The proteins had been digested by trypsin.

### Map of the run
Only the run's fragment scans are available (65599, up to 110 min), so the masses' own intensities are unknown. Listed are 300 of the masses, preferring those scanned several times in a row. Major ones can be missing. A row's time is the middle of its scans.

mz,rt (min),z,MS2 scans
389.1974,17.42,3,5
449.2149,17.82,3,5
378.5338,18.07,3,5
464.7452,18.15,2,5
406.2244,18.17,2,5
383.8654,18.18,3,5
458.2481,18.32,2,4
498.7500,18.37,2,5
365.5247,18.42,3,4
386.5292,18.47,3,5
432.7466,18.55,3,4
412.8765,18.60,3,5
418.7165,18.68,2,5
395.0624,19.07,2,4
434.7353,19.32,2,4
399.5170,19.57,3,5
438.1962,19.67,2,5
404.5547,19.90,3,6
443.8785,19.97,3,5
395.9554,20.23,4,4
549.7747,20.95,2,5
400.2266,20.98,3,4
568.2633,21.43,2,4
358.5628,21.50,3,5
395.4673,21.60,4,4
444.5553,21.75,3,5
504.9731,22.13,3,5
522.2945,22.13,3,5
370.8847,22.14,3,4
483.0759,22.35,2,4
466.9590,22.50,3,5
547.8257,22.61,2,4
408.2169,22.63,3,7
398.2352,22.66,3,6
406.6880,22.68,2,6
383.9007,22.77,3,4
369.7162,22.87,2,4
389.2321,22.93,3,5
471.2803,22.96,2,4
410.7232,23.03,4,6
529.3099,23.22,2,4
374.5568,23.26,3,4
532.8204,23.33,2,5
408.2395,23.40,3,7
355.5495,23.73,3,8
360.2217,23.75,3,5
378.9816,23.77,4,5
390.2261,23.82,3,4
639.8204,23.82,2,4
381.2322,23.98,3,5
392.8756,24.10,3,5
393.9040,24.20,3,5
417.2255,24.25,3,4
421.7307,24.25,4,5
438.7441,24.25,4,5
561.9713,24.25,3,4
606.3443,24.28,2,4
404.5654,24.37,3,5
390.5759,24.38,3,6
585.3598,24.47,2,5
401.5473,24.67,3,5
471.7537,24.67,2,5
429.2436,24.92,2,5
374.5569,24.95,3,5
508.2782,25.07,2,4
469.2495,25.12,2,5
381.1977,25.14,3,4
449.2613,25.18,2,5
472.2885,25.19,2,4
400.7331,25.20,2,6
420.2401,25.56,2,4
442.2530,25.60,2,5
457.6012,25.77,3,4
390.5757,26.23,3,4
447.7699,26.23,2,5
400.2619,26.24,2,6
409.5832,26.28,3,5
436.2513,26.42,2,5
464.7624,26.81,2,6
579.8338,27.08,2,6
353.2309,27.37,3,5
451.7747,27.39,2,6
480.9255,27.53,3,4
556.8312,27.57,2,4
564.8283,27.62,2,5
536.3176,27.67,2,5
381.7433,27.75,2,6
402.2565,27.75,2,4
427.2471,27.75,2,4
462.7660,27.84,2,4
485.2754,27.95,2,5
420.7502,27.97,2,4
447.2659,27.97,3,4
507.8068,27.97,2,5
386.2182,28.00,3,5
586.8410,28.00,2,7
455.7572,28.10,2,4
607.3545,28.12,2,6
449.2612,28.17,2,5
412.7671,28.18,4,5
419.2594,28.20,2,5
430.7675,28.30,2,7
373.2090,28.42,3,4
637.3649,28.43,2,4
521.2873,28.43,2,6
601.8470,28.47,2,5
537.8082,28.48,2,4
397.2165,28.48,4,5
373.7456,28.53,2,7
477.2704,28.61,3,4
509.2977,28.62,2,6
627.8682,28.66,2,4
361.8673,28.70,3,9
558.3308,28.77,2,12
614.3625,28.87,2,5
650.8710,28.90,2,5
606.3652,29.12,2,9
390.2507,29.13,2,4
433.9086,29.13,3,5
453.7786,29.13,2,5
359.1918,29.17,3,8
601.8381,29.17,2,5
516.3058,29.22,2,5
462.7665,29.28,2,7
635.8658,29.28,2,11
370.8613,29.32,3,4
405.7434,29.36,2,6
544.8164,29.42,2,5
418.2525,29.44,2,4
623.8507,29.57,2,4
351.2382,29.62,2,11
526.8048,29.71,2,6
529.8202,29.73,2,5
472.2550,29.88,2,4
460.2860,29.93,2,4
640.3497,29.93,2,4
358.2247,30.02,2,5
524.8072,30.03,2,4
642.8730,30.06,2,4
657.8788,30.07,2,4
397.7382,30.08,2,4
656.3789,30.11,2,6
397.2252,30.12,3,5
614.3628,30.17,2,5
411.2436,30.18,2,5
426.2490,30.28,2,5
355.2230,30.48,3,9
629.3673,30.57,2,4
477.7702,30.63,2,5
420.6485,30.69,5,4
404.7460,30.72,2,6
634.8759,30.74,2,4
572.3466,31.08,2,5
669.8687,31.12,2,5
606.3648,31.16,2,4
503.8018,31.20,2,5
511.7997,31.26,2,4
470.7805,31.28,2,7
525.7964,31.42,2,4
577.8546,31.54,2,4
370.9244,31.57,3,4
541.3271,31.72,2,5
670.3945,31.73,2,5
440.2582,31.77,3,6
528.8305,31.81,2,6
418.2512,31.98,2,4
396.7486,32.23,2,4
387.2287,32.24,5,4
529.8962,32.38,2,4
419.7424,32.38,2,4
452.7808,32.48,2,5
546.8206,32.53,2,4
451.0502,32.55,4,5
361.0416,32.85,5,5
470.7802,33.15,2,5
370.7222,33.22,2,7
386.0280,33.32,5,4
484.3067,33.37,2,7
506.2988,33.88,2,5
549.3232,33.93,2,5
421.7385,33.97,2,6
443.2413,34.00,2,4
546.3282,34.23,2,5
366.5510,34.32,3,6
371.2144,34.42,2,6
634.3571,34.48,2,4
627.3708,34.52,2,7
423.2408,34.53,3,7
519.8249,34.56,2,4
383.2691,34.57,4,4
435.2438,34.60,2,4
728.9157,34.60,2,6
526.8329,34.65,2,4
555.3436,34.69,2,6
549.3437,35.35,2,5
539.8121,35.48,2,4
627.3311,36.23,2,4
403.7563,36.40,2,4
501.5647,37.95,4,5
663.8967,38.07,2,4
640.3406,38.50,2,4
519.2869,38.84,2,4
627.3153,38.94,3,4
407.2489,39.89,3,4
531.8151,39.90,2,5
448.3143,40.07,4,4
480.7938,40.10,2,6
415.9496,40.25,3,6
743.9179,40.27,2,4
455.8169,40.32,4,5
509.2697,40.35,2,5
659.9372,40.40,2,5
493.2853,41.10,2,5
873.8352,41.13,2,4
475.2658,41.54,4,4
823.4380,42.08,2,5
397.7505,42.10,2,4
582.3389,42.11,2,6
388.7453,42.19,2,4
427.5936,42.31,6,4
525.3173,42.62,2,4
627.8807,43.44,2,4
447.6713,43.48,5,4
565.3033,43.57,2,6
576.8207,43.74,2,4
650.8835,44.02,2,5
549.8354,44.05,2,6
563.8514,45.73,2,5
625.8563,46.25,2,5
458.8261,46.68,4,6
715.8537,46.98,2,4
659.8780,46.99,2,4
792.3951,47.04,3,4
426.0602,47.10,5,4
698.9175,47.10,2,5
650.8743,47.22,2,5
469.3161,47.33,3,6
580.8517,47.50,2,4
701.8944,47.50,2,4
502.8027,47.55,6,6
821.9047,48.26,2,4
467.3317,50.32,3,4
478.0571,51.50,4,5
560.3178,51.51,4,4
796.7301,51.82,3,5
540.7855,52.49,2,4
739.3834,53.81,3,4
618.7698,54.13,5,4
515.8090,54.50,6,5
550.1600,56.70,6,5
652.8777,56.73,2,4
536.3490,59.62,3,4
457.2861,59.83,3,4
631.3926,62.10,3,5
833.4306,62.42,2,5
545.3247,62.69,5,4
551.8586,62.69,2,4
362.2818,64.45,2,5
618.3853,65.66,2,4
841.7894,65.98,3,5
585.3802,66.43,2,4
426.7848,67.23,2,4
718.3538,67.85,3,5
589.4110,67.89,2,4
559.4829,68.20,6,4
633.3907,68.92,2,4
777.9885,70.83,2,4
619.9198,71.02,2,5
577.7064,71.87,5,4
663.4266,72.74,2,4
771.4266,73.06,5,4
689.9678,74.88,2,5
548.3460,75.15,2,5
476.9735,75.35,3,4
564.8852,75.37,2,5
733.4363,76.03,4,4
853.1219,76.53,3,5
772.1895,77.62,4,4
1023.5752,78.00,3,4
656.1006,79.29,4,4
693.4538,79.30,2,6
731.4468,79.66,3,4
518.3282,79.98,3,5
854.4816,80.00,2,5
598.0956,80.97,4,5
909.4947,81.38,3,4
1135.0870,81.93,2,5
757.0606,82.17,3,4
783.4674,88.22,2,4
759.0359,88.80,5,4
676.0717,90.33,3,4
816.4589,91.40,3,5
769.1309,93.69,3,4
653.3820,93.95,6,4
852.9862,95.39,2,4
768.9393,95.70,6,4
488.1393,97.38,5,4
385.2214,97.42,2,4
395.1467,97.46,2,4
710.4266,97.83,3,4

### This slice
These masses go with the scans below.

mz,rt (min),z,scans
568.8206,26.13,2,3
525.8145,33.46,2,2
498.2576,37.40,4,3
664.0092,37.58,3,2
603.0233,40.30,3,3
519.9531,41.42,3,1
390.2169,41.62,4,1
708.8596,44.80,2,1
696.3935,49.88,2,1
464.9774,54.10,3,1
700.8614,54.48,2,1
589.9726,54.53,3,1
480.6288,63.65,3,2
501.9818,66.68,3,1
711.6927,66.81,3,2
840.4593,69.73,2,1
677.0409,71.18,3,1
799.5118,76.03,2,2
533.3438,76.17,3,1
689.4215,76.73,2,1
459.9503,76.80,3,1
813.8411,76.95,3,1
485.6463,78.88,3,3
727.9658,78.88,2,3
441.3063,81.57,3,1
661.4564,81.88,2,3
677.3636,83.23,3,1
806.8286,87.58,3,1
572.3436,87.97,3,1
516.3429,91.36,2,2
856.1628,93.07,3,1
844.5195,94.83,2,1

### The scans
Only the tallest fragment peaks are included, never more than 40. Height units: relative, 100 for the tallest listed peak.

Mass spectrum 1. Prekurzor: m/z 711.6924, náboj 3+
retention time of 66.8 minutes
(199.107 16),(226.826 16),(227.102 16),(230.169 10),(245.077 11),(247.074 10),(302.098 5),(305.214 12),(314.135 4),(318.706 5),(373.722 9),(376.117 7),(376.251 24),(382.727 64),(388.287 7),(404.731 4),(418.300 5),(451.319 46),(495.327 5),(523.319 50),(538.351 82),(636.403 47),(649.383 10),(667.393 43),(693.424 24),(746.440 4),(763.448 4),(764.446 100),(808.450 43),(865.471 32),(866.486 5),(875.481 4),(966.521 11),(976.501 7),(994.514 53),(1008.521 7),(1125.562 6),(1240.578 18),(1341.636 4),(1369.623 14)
Possible sequences:
1. (+304.21)-AFLGDGEMDEPESK(+304.21), near certain
Fragment assignments: 451.319 [y1], 538.351 [y2], 667.393 [y3], 764.446 [y4], 382.727 [y4²⁺], 1008.521 [y6], 376.251 [b1], 523.319 [b2], 636.403 [b3], 693.424 [b4], 808.450 [b5], 865.471 [b6], 994.514 [b7], 1125.562 [b8], 1240.578 [b9], 1369.623 [b10], 649.383 [y3-H2O], 746.440 [y4-H2O], 373.722 [y4-H2O²⁺], 875.481 [y5-H2O], 976.501 [b7-H2O], 495.327 [a2], 966.521 [a7], 1341.636 [a10], 199.107 [internal EP-CO], 227.102 [internal EP], 245.077 [internal DE], 247.074 [internal MD], 302.098 [internal DGE], 314.135 [internal PES], 376.117 [internal EMD], 305.214 [cleaved tag]

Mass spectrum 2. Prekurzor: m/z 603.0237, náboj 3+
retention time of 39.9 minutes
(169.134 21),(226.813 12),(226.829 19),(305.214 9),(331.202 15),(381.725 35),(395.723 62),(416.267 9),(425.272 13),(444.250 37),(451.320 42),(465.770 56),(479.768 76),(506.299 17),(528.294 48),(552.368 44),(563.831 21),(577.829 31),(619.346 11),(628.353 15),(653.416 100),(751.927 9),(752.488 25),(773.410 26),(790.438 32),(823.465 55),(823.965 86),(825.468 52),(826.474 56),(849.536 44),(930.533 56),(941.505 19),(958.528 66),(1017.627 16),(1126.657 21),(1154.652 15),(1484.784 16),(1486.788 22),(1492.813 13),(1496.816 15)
Possible sequences:
1. (+304.21)-RAEEPAPVTTK(+304.21), near certain
Fragment assignments: 451.320 [y1], 552.368 [y2], 653.416 [y3], 752.488 [y4], 849.536 [y5], 425.272 [y5²⁺], 1017.627 [y7], 331.202 [b3²⁺], 790.438 [b4], 395.723 [b4²⁺], 444.250 [b5²⁺], 958.528 [b6], 479.768 [b6²⁺], 528.294 [b7²⁺], 1154.652 [b8], 577.829 [b8²⁺], 628.353 [b9²⁺], 416.267 [y5-H2O²⁺], 773.410 [b4-NH3], 941.505 [b6-NH3], 619.346 [b9-H2O²⁺], 930.533 [a6], 1126.657 [a8], 305.214 [cleaved tag]

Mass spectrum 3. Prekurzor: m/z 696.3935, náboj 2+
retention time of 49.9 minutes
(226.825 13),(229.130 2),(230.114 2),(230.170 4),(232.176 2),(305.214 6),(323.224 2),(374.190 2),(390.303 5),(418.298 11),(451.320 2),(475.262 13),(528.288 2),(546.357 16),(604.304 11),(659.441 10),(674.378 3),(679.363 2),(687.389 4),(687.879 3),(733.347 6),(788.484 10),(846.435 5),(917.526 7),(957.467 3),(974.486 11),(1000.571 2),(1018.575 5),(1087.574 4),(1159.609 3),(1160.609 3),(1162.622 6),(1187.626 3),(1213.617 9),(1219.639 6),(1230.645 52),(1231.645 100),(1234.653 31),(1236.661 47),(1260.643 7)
Possible sequences:
1. (+304.21)-LQIEETQAR, near certain
Fragment assignments: 475.262 [y4], 604.304 [y5], 733.347 [y6], 846.435 [y7], 974.486 [y8], 418.298 [b1], 546.357 [b2], 659.441 [b3], 788.484 [b4], 917.526 [b5], 1018.575 [b6], 229.130 [y2-NH3], 957.467 [y8-NH3], 1000.571 [b6-H2O], 390.303 [a1], 687.389 [prec-H2O²⁺], 687.879 [prec-NH3²⁺], 305.214 [cleaved tag]

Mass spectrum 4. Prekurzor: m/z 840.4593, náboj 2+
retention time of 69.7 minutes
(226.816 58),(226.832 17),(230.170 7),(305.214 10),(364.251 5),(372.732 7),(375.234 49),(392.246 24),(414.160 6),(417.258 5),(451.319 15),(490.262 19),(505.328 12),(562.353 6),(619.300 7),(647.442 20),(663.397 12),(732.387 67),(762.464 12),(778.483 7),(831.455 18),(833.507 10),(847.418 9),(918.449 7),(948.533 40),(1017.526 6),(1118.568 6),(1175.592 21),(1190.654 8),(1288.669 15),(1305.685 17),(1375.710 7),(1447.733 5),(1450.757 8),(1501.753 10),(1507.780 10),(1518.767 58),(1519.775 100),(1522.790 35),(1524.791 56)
Possible sequences:
1. (+304.21)-SLGTVADIEDVTR, near certain
Fragment assignments: 375.234 [y3], 490.262 [y4], 619.300 [y5], 732.387 [y6], 847.418 [y7], 918.449 [y8], 1017.526 [y9], 1118.568 [y10], 1175.592 [y11], 1288.669 [y12], 392.246 [b1], 505.328 [b2], 562.353 [b3], 663.397 [b4], 762.464 [b5], 833.507 [b6], 948.533 [b7], 1190.654 [b9], 1305.685 [b10], 364.251 [a1], 831.455 [prec-H2O²⁺], 305.214 [cleaved tag]

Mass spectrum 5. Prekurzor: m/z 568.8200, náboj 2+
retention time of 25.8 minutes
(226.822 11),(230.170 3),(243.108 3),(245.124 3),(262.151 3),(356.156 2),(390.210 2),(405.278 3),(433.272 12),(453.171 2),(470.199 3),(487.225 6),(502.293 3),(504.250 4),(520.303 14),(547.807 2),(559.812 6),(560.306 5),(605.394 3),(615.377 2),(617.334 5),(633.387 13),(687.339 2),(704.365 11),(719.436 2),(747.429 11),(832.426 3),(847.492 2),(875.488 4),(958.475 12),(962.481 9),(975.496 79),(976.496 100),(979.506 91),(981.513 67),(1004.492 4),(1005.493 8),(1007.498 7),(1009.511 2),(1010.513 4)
Possible sequences:
1. (+304.21)-QSLNQSR, near certain
Fragment assignments: 262.151 [y2], 390.210 [y3], 504.250 [y4], 617.334 [y5], 704.365 [y6], 433.272 [b1], 520.303 [b2], 633.387 [b3], 747.429 [b4], 875.488 [b5], 245.124 [y2-NH3], 487.225 [y4-NH3], 687.339 [y6-NH3], 502.293 [b2-H2O], 615.377 [b3-H2O], 405.278 [a1], 605.394 [a3], 719.436 [a4], 847.492 [a5], 559.812 [prec-H2O²⁺], 560.306 [prec-NH3²⁺]

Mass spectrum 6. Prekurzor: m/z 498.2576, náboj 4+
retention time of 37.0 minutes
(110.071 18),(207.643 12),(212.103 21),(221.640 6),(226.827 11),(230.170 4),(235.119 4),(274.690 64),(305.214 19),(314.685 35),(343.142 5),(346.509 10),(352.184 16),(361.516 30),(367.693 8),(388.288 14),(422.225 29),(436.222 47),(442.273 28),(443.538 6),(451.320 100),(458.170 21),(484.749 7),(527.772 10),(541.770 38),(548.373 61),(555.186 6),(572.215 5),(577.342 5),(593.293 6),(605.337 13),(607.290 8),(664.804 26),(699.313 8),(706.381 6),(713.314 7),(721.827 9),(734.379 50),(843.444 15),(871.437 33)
Possible sequences:
1. (+304.21)-HYEHPNMDNPK(+304.21), near certain
Fragment assignments: 451.320 [y1], 548.373 [y2], 274.690 [y2²⁺], 442.273 [b1], 221.640 [b1²⁺], 605.337 [b2], 734.379 [b3], 367.693 [b3²⁺], 871.437 [b4], 436.222 [b4²⁺], 484.749 [b5²⁺], 541.770 [b6²⁺], 361.516 [b6³⁺], 607.290 [b7²⁺], 664.804 [b8²⁺], 443.538 [b8³⁺], 721.827 [b9²⁺], 713.314 [b9-NH3²⁺], 577.342 [a2], 706.381 [a3], 843.444 [a4], 212.103 [internal PN], 235.119 [internal HP], 343.142 [internal PNM], 458.170 [internal PNMD], 572.215 [internal PNMDN], 110.071 [imm H], 305.214 [cleaved tag]

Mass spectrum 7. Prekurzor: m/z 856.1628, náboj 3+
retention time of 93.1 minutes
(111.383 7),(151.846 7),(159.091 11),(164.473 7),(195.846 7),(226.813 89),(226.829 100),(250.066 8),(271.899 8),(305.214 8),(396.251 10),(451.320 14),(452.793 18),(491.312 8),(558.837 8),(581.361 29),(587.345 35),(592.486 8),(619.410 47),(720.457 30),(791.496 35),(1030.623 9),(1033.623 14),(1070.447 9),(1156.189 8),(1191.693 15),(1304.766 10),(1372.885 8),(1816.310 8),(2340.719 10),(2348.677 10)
Possible sequences:
1. (+304.21)-LYPLLETGLWENITPAK(+304.21), near certain
Fragment assignments: 451.320 [y1], 619.410 [y3], 720.457 [y4], 581.361 [b2], 791.496 [b4], 1033.623 [b6], 1191.693 [b8], 1304.766 [b9], 159.091 [imm W], 305.214 [cleaved tag]

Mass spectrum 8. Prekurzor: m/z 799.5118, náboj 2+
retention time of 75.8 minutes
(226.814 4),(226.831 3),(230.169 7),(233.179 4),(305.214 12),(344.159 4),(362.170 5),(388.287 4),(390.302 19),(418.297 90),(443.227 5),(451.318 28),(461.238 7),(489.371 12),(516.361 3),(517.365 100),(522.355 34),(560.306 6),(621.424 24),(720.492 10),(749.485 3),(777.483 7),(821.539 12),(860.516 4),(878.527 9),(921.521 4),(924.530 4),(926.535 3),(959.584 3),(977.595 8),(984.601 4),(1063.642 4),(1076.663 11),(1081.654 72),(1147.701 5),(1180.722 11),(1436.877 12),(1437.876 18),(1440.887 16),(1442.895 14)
Possible sequences:
1. (+304.21)-LVPYTVVAK(+304.21), near certain
Fragment assignments: 451.318 [y1], 522.355 [y2], 621.424 [y3], 720.492 [y4], 821.539 [y5], 984.601 [y6], 1081.654 [y7], 1180.722 [y8], 418.297 [b1], 517.365 [b2], 777.483 [b4], 878.527 [b5], 977.595 [b6], 1076.663 [b7], 1147.701 [b8], 1063.642 [y7-H2O], 860.516 [b5-H2O], 959.584 [b6-H2O], 390.302 [a1], 489.371 [a2], 749.485 [a4], 344.159 [internal PYT-H2O], 362.170 [internal PYT], 461.238 [internal VPYT], 560.306 [internal PYTVV], 305.214 [cleaved tag]

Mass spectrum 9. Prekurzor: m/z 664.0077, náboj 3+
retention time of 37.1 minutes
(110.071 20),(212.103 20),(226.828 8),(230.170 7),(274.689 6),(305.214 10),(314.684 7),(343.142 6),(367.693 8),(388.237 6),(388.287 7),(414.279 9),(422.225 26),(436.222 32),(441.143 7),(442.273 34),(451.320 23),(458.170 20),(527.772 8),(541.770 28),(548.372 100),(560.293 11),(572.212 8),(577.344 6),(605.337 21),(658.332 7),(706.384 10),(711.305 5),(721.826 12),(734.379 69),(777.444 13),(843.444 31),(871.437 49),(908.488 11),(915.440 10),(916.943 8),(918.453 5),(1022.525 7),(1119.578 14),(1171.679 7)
The same neutral mass as scan 6, at another charge and at about the same time. The peaks in common include scan 6's b3²⁺, b4, b4²⁺, b6²⁺, b9²⁺, y1, y2 and y2²⁺.
Possible sequences:
1. (+304.21)-HYEHPNMDNPK(+304.21), near certain
Fragment assignments: 451.320 [y1], 548.372 [y2], 274.689 [y2²⁺], 777.444 [y4], 908.488 [y5], 1022.525 [y6], 1119.578 [y7], 560.293 [y7²⁺], 442.273 [b1], 605.337 [b2], 734.379 [b3], 367.693 [b3²⁺], 871.437 [b4], 436.222 [b4²⁺], 541.770 [b6²⁺], 721.826 [b9²⁺], 414.279 [a1], 577.344 [a2], 706.384 [a3], 843.444 [a4], 658.332 [prec-NH3³⁺], 212.103 [internal PN], 343.142 [internal PNM], 458.170 [internal PNMD], 572.212 [internal PNMDN], 110.071 [imm H], 305.214 [cleaved tag]

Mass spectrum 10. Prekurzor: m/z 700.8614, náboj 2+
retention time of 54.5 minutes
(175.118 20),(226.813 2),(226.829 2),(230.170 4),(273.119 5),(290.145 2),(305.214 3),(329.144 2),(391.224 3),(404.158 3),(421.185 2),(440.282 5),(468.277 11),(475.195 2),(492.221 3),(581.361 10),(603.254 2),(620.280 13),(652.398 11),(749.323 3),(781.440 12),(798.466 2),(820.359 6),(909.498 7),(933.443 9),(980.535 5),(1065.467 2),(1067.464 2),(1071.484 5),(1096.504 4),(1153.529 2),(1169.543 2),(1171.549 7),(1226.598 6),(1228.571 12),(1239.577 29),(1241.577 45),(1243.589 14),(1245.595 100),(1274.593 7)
Possible sequences:
1. (+304.21)-YLAEQAMDR, near certain
Fragment assignments: 175.118 [y1], 290.145 [y2], 421.185 [y3], 492.221 [y4], 620.280 [y5], 749.323 [y6], 820.359 [y7], 933.443 [y8], 468.277 [b1], 581.361 [b2], 652.398 [b3], 781.440 [b4], 909.498 [b5], 980.535 [b6], 1226.598 [b8], 273.119 [y2-NH3], 404.158 [y3-NH3], 475.195 [y4-NH3], 603.254 [y5-NH3], 440.282 [a1], 329.144 [internal AEQ], 305.214 [cleaved tag]

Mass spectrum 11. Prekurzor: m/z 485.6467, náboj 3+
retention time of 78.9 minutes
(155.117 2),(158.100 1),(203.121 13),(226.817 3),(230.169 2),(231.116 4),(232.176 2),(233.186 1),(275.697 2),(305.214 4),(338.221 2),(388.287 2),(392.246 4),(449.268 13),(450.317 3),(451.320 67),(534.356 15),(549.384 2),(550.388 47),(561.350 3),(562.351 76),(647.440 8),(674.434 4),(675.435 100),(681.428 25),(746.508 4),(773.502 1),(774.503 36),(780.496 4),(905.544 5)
Possible sequences:
1. (+304.21)-SGLLVMVK(+304.21), near certain
Fragment assignments: 451.320 [y1], 550.388 [y2], 275.697 [y2²⁺], 681.428 [y3], 780.496 [y4], 392.246 [b1], 449.268 [b2], 562.351 [b3], 675.435 [b4], 774.503 [b5], 905.544 [b6], 534.356 [a3], 647.440 [a4], 746.508 [a5], 203.121 [internal VM-CO], 231.116 [internal VM], 305.214 [cleaved tag]

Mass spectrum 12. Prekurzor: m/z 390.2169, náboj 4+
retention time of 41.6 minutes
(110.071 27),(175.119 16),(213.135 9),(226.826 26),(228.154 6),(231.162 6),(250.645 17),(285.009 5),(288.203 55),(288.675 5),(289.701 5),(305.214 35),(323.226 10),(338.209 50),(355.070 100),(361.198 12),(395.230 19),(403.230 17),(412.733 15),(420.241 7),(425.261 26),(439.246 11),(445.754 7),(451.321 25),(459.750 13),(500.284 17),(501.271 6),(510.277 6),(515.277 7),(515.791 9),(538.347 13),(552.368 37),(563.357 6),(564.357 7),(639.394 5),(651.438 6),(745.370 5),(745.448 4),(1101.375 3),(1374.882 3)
Possible sequences:
1. (+304.21)-DRFTPHPDLR, near certain
Fragment assignments: 175.119 [y1], 288.203 [y2], 403.230 [y3], 500.284 [y4], 250.645 [y4²⁺], 420.241 [b1], 288.675 [b2²⁺], 412.733 [b4²⁺], 110.071 [imm H], 305.214 [cleaved tag]

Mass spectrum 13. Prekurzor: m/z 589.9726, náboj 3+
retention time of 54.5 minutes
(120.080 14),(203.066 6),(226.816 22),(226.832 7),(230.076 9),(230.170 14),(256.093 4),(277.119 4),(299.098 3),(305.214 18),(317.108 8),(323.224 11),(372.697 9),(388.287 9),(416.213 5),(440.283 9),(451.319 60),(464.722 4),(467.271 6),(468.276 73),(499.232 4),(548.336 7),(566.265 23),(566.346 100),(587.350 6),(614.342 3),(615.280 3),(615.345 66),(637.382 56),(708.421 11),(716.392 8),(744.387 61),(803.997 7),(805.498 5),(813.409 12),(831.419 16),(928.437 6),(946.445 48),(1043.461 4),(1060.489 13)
Possible sequences:
1. (+304.21)-YFQ(+0.98)SDNAADK(+304.21), near certain
Fragment assignments: 451.319 [y1], 566.346 [y2], 637.382 [y3], 708.421 [y4], 468.276 [b1], 615.345 [b2], 744.387 [b3], 831.419 [b4], 946.445 [b5], 1060.489 [b6], 548.336 [y2-H2O], 813.409 [b4-H2O], 928.437 [b5-H2O], 1043.461 [b6-NH3], 440.283 [a1], 587.350 [a2], 716.392 [a3], 203.066 [internal SD], 230.076 [internal DN], 277.119 [internal FQ(+0.98)], 299.098 [internal SDN-H2O], 317.108 [internal SDN], 120.080 [imm F], 305.214 [cleaved tag]

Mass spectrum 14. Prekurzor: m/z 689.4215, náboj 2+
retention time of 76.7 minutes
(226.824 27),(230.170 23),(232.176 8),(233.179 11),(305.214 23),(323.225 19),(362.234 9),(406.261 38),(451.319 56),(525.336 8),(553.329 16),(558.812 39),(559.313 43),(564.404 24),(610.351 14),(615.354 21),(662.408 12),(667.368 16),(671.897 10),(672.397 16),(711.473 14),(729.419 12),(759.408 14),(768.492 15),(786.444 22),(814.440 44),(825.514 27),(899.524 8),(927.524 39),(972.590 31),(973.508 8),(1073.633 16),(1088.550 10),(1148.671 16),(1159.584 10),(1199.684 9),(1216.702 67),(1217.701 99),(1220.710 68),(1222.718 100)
Possible sequences:
1. (+304.21)-TFGGFLK(+304.21), near certain
Fragment assignments: 451.319 [y1], 564.404 [y2], 711.473 [y3], 768.492 [y4], 825.514 [y5], 972.590 [y6], 406.261 [b1], 553.329 [b2], 610.351 [b3], 667.368 [b4], 814.440 [b5], 927.524 [b6], 525.336 [a2], 786.444 [a5], 899.524 [a6], 305.214 [cleaved tag]

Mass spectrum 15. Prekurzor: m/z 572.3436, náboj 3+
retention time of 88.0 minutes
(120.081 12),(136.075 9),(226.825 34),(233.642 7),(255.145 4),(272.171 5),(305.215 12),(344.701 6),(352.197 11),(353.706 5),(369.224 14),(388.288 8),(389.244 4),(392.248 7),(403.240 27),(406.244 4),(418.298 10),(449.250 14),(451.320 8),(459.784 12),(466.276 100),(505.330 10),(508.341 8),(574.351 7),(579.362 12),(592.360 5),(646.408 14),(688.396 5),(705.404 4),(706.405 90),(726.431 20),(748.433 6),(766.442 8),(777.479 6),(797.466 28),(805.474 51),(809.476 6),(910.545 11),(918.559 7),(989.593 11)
Possible sequences: no peptide assigned

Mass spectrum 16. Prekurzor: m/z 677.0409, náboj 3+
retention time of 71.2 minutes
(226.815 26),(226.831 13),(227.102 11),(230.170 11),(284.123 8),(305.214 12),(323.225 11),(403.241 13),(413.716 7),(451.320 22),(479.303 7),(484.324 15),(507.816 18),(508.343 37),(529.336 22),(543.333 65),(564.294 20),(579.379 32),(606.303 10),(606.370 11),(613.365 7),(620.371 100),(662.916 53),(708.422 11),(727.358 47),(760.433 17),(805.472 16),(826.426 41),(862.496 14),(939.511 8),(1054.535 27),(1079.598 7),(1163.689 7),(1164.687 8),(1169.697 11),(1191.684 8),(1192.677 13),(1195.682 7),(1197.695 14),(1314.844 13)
Possible sequences:
1. (+304.21)-GSDYVIDLGPEAGK(+304.21), near certain
Fragment assignments: 451.320 [y1], 508.343 [y2], 579.379 [y3], 708.422 [y4], 805.472 [y5], 403.241 [y5²⁺], 862.496 [y6], 564.294 [b3], 727.358 [b4], 826.426 [b5], 939.511 [b6], 1054.535 [b7], 284.123 [internal GPE], 305.214 [cleaved tag]

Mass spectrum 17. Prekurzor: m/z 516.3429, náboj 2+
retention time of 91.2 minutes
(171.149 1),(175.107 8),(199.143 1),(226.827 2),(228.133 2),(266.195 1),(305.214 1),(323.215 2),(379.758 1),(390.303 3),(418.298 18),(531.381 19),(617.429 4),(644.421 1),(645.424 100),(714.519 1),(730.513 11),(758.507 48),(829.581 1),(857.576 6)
Possible sequences:
1. (+304.21)-LLNLVVG, very likely
Fragment assignments: 175.107 [y2], 418.298 [b1], 531.381 [b2], 645.424 [b3], 758.507 [b4], 857.576 [b5], 390.303 [a1], 617.429 [a3], 730.513 [a4], 829.581 [a5], 171.149 [internal VV-CO], 199.143 [internal VV], 228.133 [internal LN], 305.214 [cleaved tag]

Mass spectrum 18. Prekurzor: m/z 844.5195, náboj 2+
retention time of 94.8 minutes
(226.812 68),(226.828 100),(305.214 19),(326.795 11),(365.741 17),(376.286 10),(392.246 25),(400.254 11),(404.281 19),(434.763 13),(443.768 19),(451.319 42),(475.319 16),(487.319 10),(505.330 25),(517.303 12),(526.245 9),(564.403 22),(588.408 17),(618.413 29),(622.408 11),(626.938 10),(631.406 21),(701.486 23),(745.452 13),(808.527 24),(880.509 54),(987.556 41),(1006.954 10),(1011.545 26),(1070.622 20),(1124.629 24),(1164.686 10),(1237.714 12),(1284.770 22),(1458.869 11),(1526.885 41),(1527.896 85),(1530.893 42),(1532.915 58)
Possible sequences:
1. (+304.21)-SLLFDMLLK(+304.21), near certain
Fragment assignments: 451.319 [y1], 564.403 [y2], 808.527 [y4], 1070.622 [y6], 392.246 [b1], 505.330 [b2], 618.413 [b3], 880.509 [b5], 1011.545 [b6], 1124.629 [b7], 1237.714 [b8], 487.319 [b2-H2O], 305.214 [cleaved tag]

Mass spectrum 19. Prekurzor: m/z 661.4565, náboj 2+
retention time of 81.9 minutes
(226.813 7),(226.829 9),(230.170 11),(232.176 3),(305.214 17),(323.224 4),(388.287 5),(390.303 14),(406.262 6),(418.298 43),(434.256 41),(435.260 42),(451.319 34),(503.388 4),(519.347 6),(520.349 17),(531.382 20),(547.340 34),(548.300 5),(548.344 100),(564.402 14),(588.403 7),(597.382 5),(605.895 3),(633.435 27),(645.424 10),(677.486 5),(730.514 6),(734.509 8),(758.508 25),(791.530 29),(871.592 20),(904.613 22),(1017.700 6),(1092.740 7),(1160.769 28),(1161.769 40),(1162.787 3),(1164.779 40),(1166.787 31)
Possible sequences:
1. (+304.21)-LIGGLIK(+304.21), very likely
2. (+304.21)-ILGGLLK(+304.21), long shot
The I/L forms fit the peaks equally well.
Fragment assignments (best match): 451.319 [y1], 564.402 [y2], 677.486 [y3], 734.509 [y4], 791.530 [y5], 904.613 [y6], 418.298 [b1], 531.382 [b2], 588.403 [b3], 645.424 [b4], 758.508 [b5], 871.592 [b6], 390.303 [a1], 503.388 [a2], 730.514 [a5], 305.214 [cleaved tag]

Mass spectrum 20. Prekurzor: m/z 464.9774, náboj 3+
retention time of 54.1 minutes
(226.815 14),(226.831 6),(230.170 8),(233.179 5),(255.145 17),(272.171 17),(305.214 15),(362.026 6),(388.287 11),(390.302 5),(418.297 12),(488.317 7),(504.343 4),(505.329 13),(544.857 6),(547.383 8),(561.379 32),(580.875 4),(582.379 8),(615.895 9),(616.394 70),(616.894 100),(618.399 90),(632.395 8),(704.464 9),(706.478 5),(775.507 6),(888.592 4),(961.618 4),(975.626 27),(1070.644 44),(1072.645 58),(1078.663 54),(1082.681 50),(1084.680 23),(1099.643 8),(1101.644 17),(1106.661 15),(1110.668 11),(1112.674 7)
Possible sequences:
1. (+304.21)-ISLAK(+304.21)PR, near certain
Fragment assignments: 272.171 [y2], 775.507 [y4], 888.592 [y5], 975.626 [y6], 488.317 [y6²⁺], 418.297 [b1], 505.329 [b2], 561.379 [b5²⁺], 255.145 [y2-NH3], 390.302 [a1], 305.214 [cleaved tag]

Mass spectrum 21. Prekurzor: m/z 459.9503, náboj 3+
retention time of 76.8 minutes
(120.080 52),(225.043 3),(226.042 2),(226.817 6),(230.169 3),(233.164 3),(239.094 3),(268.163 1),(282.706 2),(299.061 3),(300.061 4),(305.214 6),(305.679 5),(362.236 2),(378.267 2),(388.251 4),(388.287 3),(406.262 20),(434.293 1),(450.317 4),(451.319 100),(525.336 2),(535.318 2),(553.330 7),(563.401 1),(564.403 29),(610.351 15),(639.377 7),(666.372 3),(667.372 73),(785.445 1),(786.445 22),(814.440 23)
The same neutral mass as scan 14, in a different charge state and at about the same time. Recurring here: that scan's b1, b2, b3, b4, b5, y1 and y2.
Possible sequences:
1. (+304.21)-TFGGFLK(+304.21), near certain
Fragment assignments: 451.319 [y1], 564.403 [y2], 282.706 [y2²⁺], 406.262 [b1], 553.330 [b2], 610.351 [b3], 667.372 [b4], 814.440 [b5], 434.293 [y1-NH3], 535.318 [b2-H2O], 378.267 [a1], 525.336 [a2], 639.377 [a4], 786.445 [a5], 120.080 [imm F], 305.214 [cleaved tag]

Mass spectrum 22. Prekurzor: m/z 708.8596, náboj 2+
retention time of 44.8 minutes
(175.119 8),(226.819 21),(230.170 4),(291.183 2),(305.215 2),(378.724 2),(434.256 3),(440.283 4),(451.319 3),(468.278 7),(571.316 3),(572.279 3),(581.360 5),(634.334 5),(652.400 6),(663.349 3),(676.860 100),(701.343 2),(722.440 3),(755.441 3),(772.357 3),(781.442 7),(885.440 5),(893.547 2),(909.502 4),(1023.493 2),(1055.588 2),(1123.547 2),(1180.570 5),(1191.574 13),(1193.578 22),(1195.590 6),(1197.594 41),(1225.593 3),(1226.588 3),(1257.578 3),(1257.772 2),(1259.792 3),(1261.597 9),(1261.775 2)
Compared with scan 10, this peptide measures about 16.00 Da heavier. The peaks in common include that scan's b1, b2, b3, b4, b5 and y1.
Possible sequences:
1. (+304.21)-YLAEQAM(+15.99)DR, very likely
Fragment assignments: 175.119 [y1], 468.278 [b1], 581.360 [b2], 652.400 [b3], 781.442 [b4], 909.502 [b5], 572.279 [y5-CH4SO], 772.357 [y7-CH4SO], 885.440 [y8-CH4SO], 440.283 [a1], 676.860 [prec-CH4SO²⁺], 305.215 [cleaved tag]

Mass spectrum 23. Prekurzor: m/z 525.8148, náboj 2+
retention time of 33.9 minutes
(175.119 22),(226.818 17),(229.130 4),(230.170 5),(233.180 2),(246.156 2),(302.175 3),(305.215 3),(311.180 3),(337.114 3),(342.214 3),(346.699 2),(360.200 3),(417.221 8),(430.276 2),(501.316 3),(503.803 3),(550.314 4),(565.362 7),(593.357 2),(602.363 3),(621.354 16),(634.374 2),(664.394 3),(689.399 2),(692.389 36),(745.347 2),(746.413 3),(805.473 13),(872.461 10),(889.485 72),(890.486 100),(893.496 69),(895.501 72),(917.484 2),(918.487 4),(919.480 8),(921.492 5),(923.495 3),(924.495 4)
Possible sequences:
1. (+304.21)-GSTAALAR, near certain
Fragment assignments: 175.119 [y1], 246.156 [y2], 430.276 [y4], 501.316 [y5], 602.363 [y6], 689.399 [y7], 550.314 [b3], 621.354 [b4], 692.389 [b5], 805.473 [b6], 229.130 [y2-NH3], 342.214 [y3-NH3], 593.357 [a4], 664.394 [a5], 305.215 [cleaved tag]

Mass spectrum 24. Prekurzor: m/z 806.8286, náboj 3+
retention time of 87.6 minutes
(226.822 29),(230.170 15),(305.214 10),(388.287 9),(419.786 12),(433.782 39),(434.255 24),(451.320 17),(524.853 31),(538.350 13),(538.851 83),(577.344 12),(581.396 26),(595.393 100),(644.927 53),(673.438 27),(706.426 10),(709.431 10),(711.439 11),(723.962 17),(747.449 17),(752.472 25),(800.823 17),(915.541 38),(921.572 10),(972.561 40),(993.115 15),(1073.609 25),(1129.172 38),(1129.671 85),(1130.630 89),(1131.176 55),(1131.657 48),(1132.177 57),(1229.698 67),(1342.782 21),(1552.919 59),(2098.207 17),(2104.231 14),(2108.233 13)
Possible sequences:
1. (+304.21)-EK(+304.21)PLIVGTGPAGLFAALR, near certain
Fragment assignments: 577.344 [y5], 747.449 [y7], 915.541 [y9], 972.561 [y10], 1073.609 [y11], 1130.630 [y12], 1229.698 [y13], 1342.782 [y14], 1552.919 [y16], 993.115 [y17²⁺], 434.255 [b1], 433.782 [b2²⁺], 538.851 [b4²⁺], 595.393 [b5²⁺], 644.927 [b6²⁺], 673.438 [b7²⁺], 723.962 [b8²⁺], 752.472 [b9²⁺], 921.572 [b13²⁺], 800.823 [prec-H2O³⁺], 305.214 [cleaved tag]

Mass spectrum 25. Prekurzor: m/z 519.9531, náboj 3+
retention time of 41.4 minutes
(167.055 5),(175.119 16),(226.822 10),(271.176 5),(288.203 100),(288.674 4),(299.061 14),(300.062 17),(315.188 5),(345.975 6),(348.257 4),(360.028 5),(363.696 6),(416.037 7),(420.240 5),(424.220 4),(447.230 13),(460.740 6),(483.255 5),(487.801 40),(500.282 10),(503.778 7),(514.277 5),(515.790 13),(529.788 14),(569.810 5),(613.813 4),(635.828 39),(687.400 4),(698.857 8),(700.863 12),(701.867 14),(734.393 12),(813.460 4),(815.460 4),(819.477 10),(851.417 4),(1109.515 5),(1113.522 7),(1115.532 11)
The same neutral mass as scan 12, in a different charge state and at about the same time. Shared peaks include scan 12's b1, b2²⁺, y1, y2 and y4.
Possible sequences:
1. (+304.21)-DRFTPHPDLR, near certain
Fragment assignments: 175.119 [y1], 288.203 [y2], 500.282 [y4], 734.393 [y6], 569.810 [y9²⁺], 420.240 [b1], 288.674 [b2²⁺], 529.788 [b6²⁺], 635.828 [b8²⁺], 271.176 [y2-NH3], 483.255 [y4-NH3], 514.277 [prec-NH3³⁺]

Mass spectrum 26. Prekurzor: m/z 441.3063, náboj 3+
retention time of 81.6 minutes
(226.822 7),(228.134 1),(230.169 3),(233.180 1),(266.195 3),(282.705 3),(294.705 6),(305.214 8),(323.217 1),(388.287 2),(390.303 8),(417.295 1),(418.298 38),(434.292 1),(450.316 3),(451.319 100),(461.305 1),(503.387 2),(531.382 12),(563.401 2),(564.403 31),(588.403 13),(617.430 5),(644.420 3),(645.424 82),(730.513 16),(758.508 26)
The same neutral mass as scan 19, at another charge and at about the same time. Shared peaks include that scan's b1, b2, b3, b4, b5, y1 and y2.
Possible sequences:
1. (+304.21)-LIGGLIK(+304.21), very likely
2. (+304.21)-ILGGLLK(+304.21), long shot
The I/L forms fit the peaks equally well.
Fragment assignments (best match): 451.319 [y1], 564.403 [y2], 282.705 [y2²⁺], 418.298 [b1], 531.382 [b2], 588.403 [b3], 645.424 [b4], 758.508 [b5], 434.292 [y1-NH3], 390.303 [a1], 503.387 [a2], 617.430 [a4], 730.513 [a5], 228.134 [internal IGG], 305.214 [cleaved tag]

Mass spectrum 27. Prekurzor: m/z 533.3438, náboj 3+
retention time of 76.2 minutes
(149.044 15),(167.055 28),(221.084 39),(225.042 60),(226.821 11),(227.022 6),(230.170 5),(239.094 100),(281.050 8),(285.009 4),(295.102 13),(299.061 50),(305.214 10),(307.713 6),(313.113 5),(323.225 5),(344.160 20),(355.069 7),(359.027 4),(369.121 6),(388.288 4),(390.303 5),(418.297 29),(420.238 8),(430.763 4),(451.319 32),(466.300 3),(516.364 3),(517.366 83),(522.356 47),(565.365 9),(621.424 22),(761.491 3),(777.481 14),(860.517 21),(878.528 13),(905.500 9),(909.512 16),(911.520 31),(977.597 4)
The same neutral mass as scan 8, at another charge and at about the same time. Shared peaks include that scan's b1, b2, b4, b5, b6, y1, y2 and y3.
Possible sequences:
1. (+304.21)-LVPYTVVAK(+304.21), near certain
Fragment assignments: 451.319 [y1], 522.356 [y2], 621.424 [y3], 418.297 [b1], 517.366 [b2], 777.481 [b4], 878.528 [b5], 977.597 [b6], 860.517 [b5-H2O], 390.303 [a1], 305.214 [cleaved tag]

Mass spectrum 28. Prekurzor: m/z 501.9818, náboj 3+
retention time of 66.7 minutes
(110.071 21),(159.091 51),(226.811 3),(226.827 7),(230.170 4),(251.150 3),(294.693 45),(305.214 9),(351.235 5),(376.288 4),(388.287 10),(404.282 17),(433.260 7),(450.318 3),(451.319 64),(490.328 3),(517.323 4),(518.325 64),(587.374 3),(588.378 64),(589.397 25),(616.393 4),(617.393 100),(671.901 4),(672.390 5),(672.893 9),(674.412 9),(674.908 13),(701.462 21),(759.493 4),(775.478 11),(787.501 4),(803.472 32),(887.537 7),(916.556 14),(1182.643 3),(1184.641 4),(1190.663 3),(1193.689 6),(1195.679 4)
Possible sequences:
1. (+304.21)-VNVWLHK(+304.21), near certain
Fragment assignments: 451.319 [y1], 588.378 [y2], 294.693 [y2²⁺], 701.462 [y3], 351.235 [y3²⁺], 887.537 [y4], 404.282 [b1], 518.325 [b2], 617.393 [b3], 803.472 [b4], 916.556 [b5], 376.288 [a1], 490.328 [a2], 589.397 [a3], 775.478 [a4], 251.150 [internal LH], 110.071 [imm H], 159.091 [imm W], 305.214 [cleaved tag]

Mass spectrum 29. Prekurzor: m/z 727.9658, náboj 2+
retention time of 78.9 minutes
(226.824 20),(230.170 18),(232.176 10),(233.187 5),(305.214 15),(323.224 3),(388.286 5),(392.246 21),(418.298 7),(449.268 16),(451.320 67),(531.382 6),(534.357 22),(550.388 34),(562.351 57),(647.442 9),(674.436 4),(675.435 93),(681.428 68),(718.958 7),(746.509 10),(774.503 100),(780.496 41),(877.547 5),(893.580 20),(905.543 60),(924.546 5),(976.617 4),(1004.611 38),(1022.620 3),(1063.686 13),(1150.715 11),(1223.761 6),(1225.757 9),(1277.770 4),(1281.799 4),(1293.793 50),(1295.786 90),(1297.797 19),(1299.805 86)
Same neutral mass as scan 11, at another charge and at about the same time. Recurring here: scan 11's b3, b4, b5, b6, y1, y2, y3 and y4.
Possible sequences:
1. (+304.21)-SGLLVMVK(+304.21), near certain
Fragment assignments: 451.320 [y1], 550.388 [y2], 681.428 [y3], 780.496 [y4], 893.580 [y5], 1063.686 [y7], 392.246 [b1], 449.268 [b2], 562.351 [b3], 675.435 [b4], 774.503 [b5], 905.543 [b6], 1004.611 [b7], 534.357 [a3], 647.442 [a4], 746.509 [a5], 877.547 [a6], 976.617 [a7], 718.958 [prec-H2O²⁺], 305.214 [cleaved tag]

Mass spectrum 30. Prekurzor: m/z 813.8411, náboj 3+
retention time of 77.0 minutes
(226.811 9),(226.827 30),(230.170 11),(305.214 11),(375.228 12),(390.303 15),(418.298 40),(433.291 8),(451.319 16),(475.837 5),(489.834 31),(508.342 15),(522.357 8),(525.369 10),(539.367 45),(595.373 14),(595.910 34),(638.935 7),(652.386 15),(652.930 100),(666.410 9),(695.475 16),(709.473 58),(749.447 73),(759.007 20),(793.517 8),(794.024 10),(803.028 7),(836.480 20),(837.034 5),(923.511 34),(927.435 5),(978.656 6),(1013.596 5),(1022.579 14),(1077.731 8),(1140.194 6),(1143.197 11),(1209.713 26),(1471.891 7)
Possible sequences:
1. (+304.21)-K(+304.21)QLVLNLVSSPGSGK(+304.21), near certain
Fragment assignments: 451.319 [y1], 508.342 [y2], 595.373 [y3], 749.447 [y5], 375.228 [y5²⁺], 836.480 [y6], 923.511 [y7], 1022.579 [y8], 433.291 [b2²⁺], 978.656 [b3], 489.834 [b3²⁺], 1077.731 [b4], 539.367 [b4²⁺], 595.910 [b5²⁺], 652.930 [b6²⁺], 709.473 [b7²⁺], 759.007 [b8²⁺], 793.517 [b9-H2O²⁺], 837.034 [b10-H2O²⁺], 305.214 [cleaved tag], 794.024 [b9-H2O²⁺ 13C]

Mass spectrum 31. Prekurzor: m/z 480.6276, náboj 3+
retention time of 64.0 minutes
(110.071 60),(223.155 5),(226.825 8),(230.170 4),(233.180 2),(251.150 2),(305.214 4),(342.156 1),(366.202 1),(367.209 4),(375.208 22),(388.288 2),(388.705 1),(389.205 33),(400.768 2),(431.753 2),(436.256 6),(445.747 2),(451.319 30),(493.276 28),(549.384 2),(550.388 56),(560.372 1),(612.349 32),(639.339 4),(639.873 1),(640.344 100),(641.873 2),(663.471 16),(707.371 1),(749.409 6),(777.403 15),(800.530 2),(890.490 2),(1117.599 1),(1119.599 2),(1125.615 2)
Possible sequences:
1. (+304.21)-MGFHIVK(+304.21), near certain
Fragment assignments: 451.319 [y1], 550.388 [y2], 663.471 [y3], 800.530 [y4], 400.768 [y4²⁺], 436.256 [b1], 493.276 [b2], 640.344 [b3], 777.403 [b4], 389.205 [b4²⁺], 890.490 [b5], 445.747 [b5²⁺], 612.349 [a3], 749.409 [a4], 223.155 [internal HI-CO], 251.150 [internal HI], 342.156 [internal GFH], 110.071 [imm H], 305.214 [cleaved tag]

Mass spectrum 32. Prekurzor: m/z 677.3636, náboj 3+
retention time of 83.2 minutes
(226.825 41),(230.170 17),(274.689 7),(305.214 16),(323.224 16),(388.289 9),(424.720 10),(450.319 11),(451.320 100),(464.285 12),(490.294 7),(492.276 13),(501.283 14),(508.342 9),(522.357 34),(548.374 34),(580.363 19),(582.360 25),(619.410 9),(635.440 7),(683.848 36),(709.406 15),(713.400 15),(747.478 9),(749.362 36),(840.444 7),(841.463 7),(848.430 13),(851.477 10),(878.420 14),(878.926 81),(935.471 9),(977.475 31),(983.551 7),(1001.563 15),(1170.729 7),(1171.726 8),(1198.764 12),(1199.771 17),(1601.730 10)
Possible sequences:
1. (+304.21)-ADEEVEVLQMMK(+304.21), near certain
Fragment assignments: 451.320 [y1], 582.360 [y2], 713.400 [y3], 841.463 [y4], 749.362 [b4], 848.430 [b5], 977.475 [b6], 305.214 [cleaved tag]

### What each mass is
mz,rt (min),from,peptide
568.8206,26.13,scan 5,(+304.21)-QSLNQSR
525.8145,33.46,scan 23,(+304.21)-GSTAALAR
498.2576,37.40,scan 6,(+304.21)-HYEHPNMDNPK(+304.21)
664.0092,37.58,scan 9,(+304.21)-HYEHPNMDNPK(+304.21)
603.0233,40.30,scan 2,(+304.21)-RAEEPAPVTTK(+304.21)
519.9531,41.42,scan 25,(+304.21)-DRFTPHPDLR
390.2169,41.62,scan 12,(+304.21)-DRFTPHPDLR
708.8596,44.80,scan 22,(+304.21)-YLAEQAM(+15.99)DR
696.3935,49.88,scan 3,(+304.21)-LQIEETQAR
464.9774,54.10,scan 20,(+304.21)-ISLAK(+304.21)PR
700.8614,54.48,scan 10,(+304.21)-YLAEQAMDR
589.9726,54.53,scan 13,(+304.21)-YFQ(+0.98)SDNAADK(+304.21)
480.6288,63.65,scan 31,(+304.21)-MGFHIVK(+304.21)
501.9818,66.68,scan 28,(+304.21)-VNVWLHK(+304.21)
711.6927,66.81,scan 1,(+304.21)-AFLGDGEMDEPESK(+304.21)
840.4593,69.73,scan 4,(+304.21)-SLGTVADIEDVTR
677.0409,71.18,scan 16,(+304.21)-GSDYVIDLGPEAGK(+304.21)
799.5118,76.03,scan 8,(+304.21)-LVPYTVVAK(+304.21)
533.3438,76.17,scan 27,(+304.21)-LVPYTVVAK(+304.21)
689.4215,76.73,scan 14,(+304.21)-TFGGFLK(+304.21)
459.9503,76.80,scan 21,(+304.21)-TFGGFLK(+304.21)
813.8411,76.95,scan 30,(+304.21)-K(+304.21)QLVLNLVSSPGSGK(+304.21)
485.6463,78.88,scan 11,(+304.21)-SGLLVMVK(+304.21)
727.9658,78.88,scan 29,(+304.21)-SGLLVMVK(+304.21)
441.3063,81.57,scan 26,(+304.21)-LIGGLIK(+304.21)
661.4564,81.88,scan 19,(+304.21)-LIGGLIK(+304.21)
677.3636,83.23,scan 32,(+304.21)-ADEEVEVLQMMK(+304.21)
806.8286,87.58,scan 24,(+304.21)-EK(+304.21)PLIVGTGPAGLFAALR
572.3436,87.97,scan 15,not assigned
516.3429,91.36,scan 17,(+304.21)-LLNLVVG
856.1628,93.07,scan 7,(+304.21)-LYPLLETGLWENITPAK(+304.21)
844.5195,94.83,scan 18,(+304.21)-SLLFDMLLK(+304.21)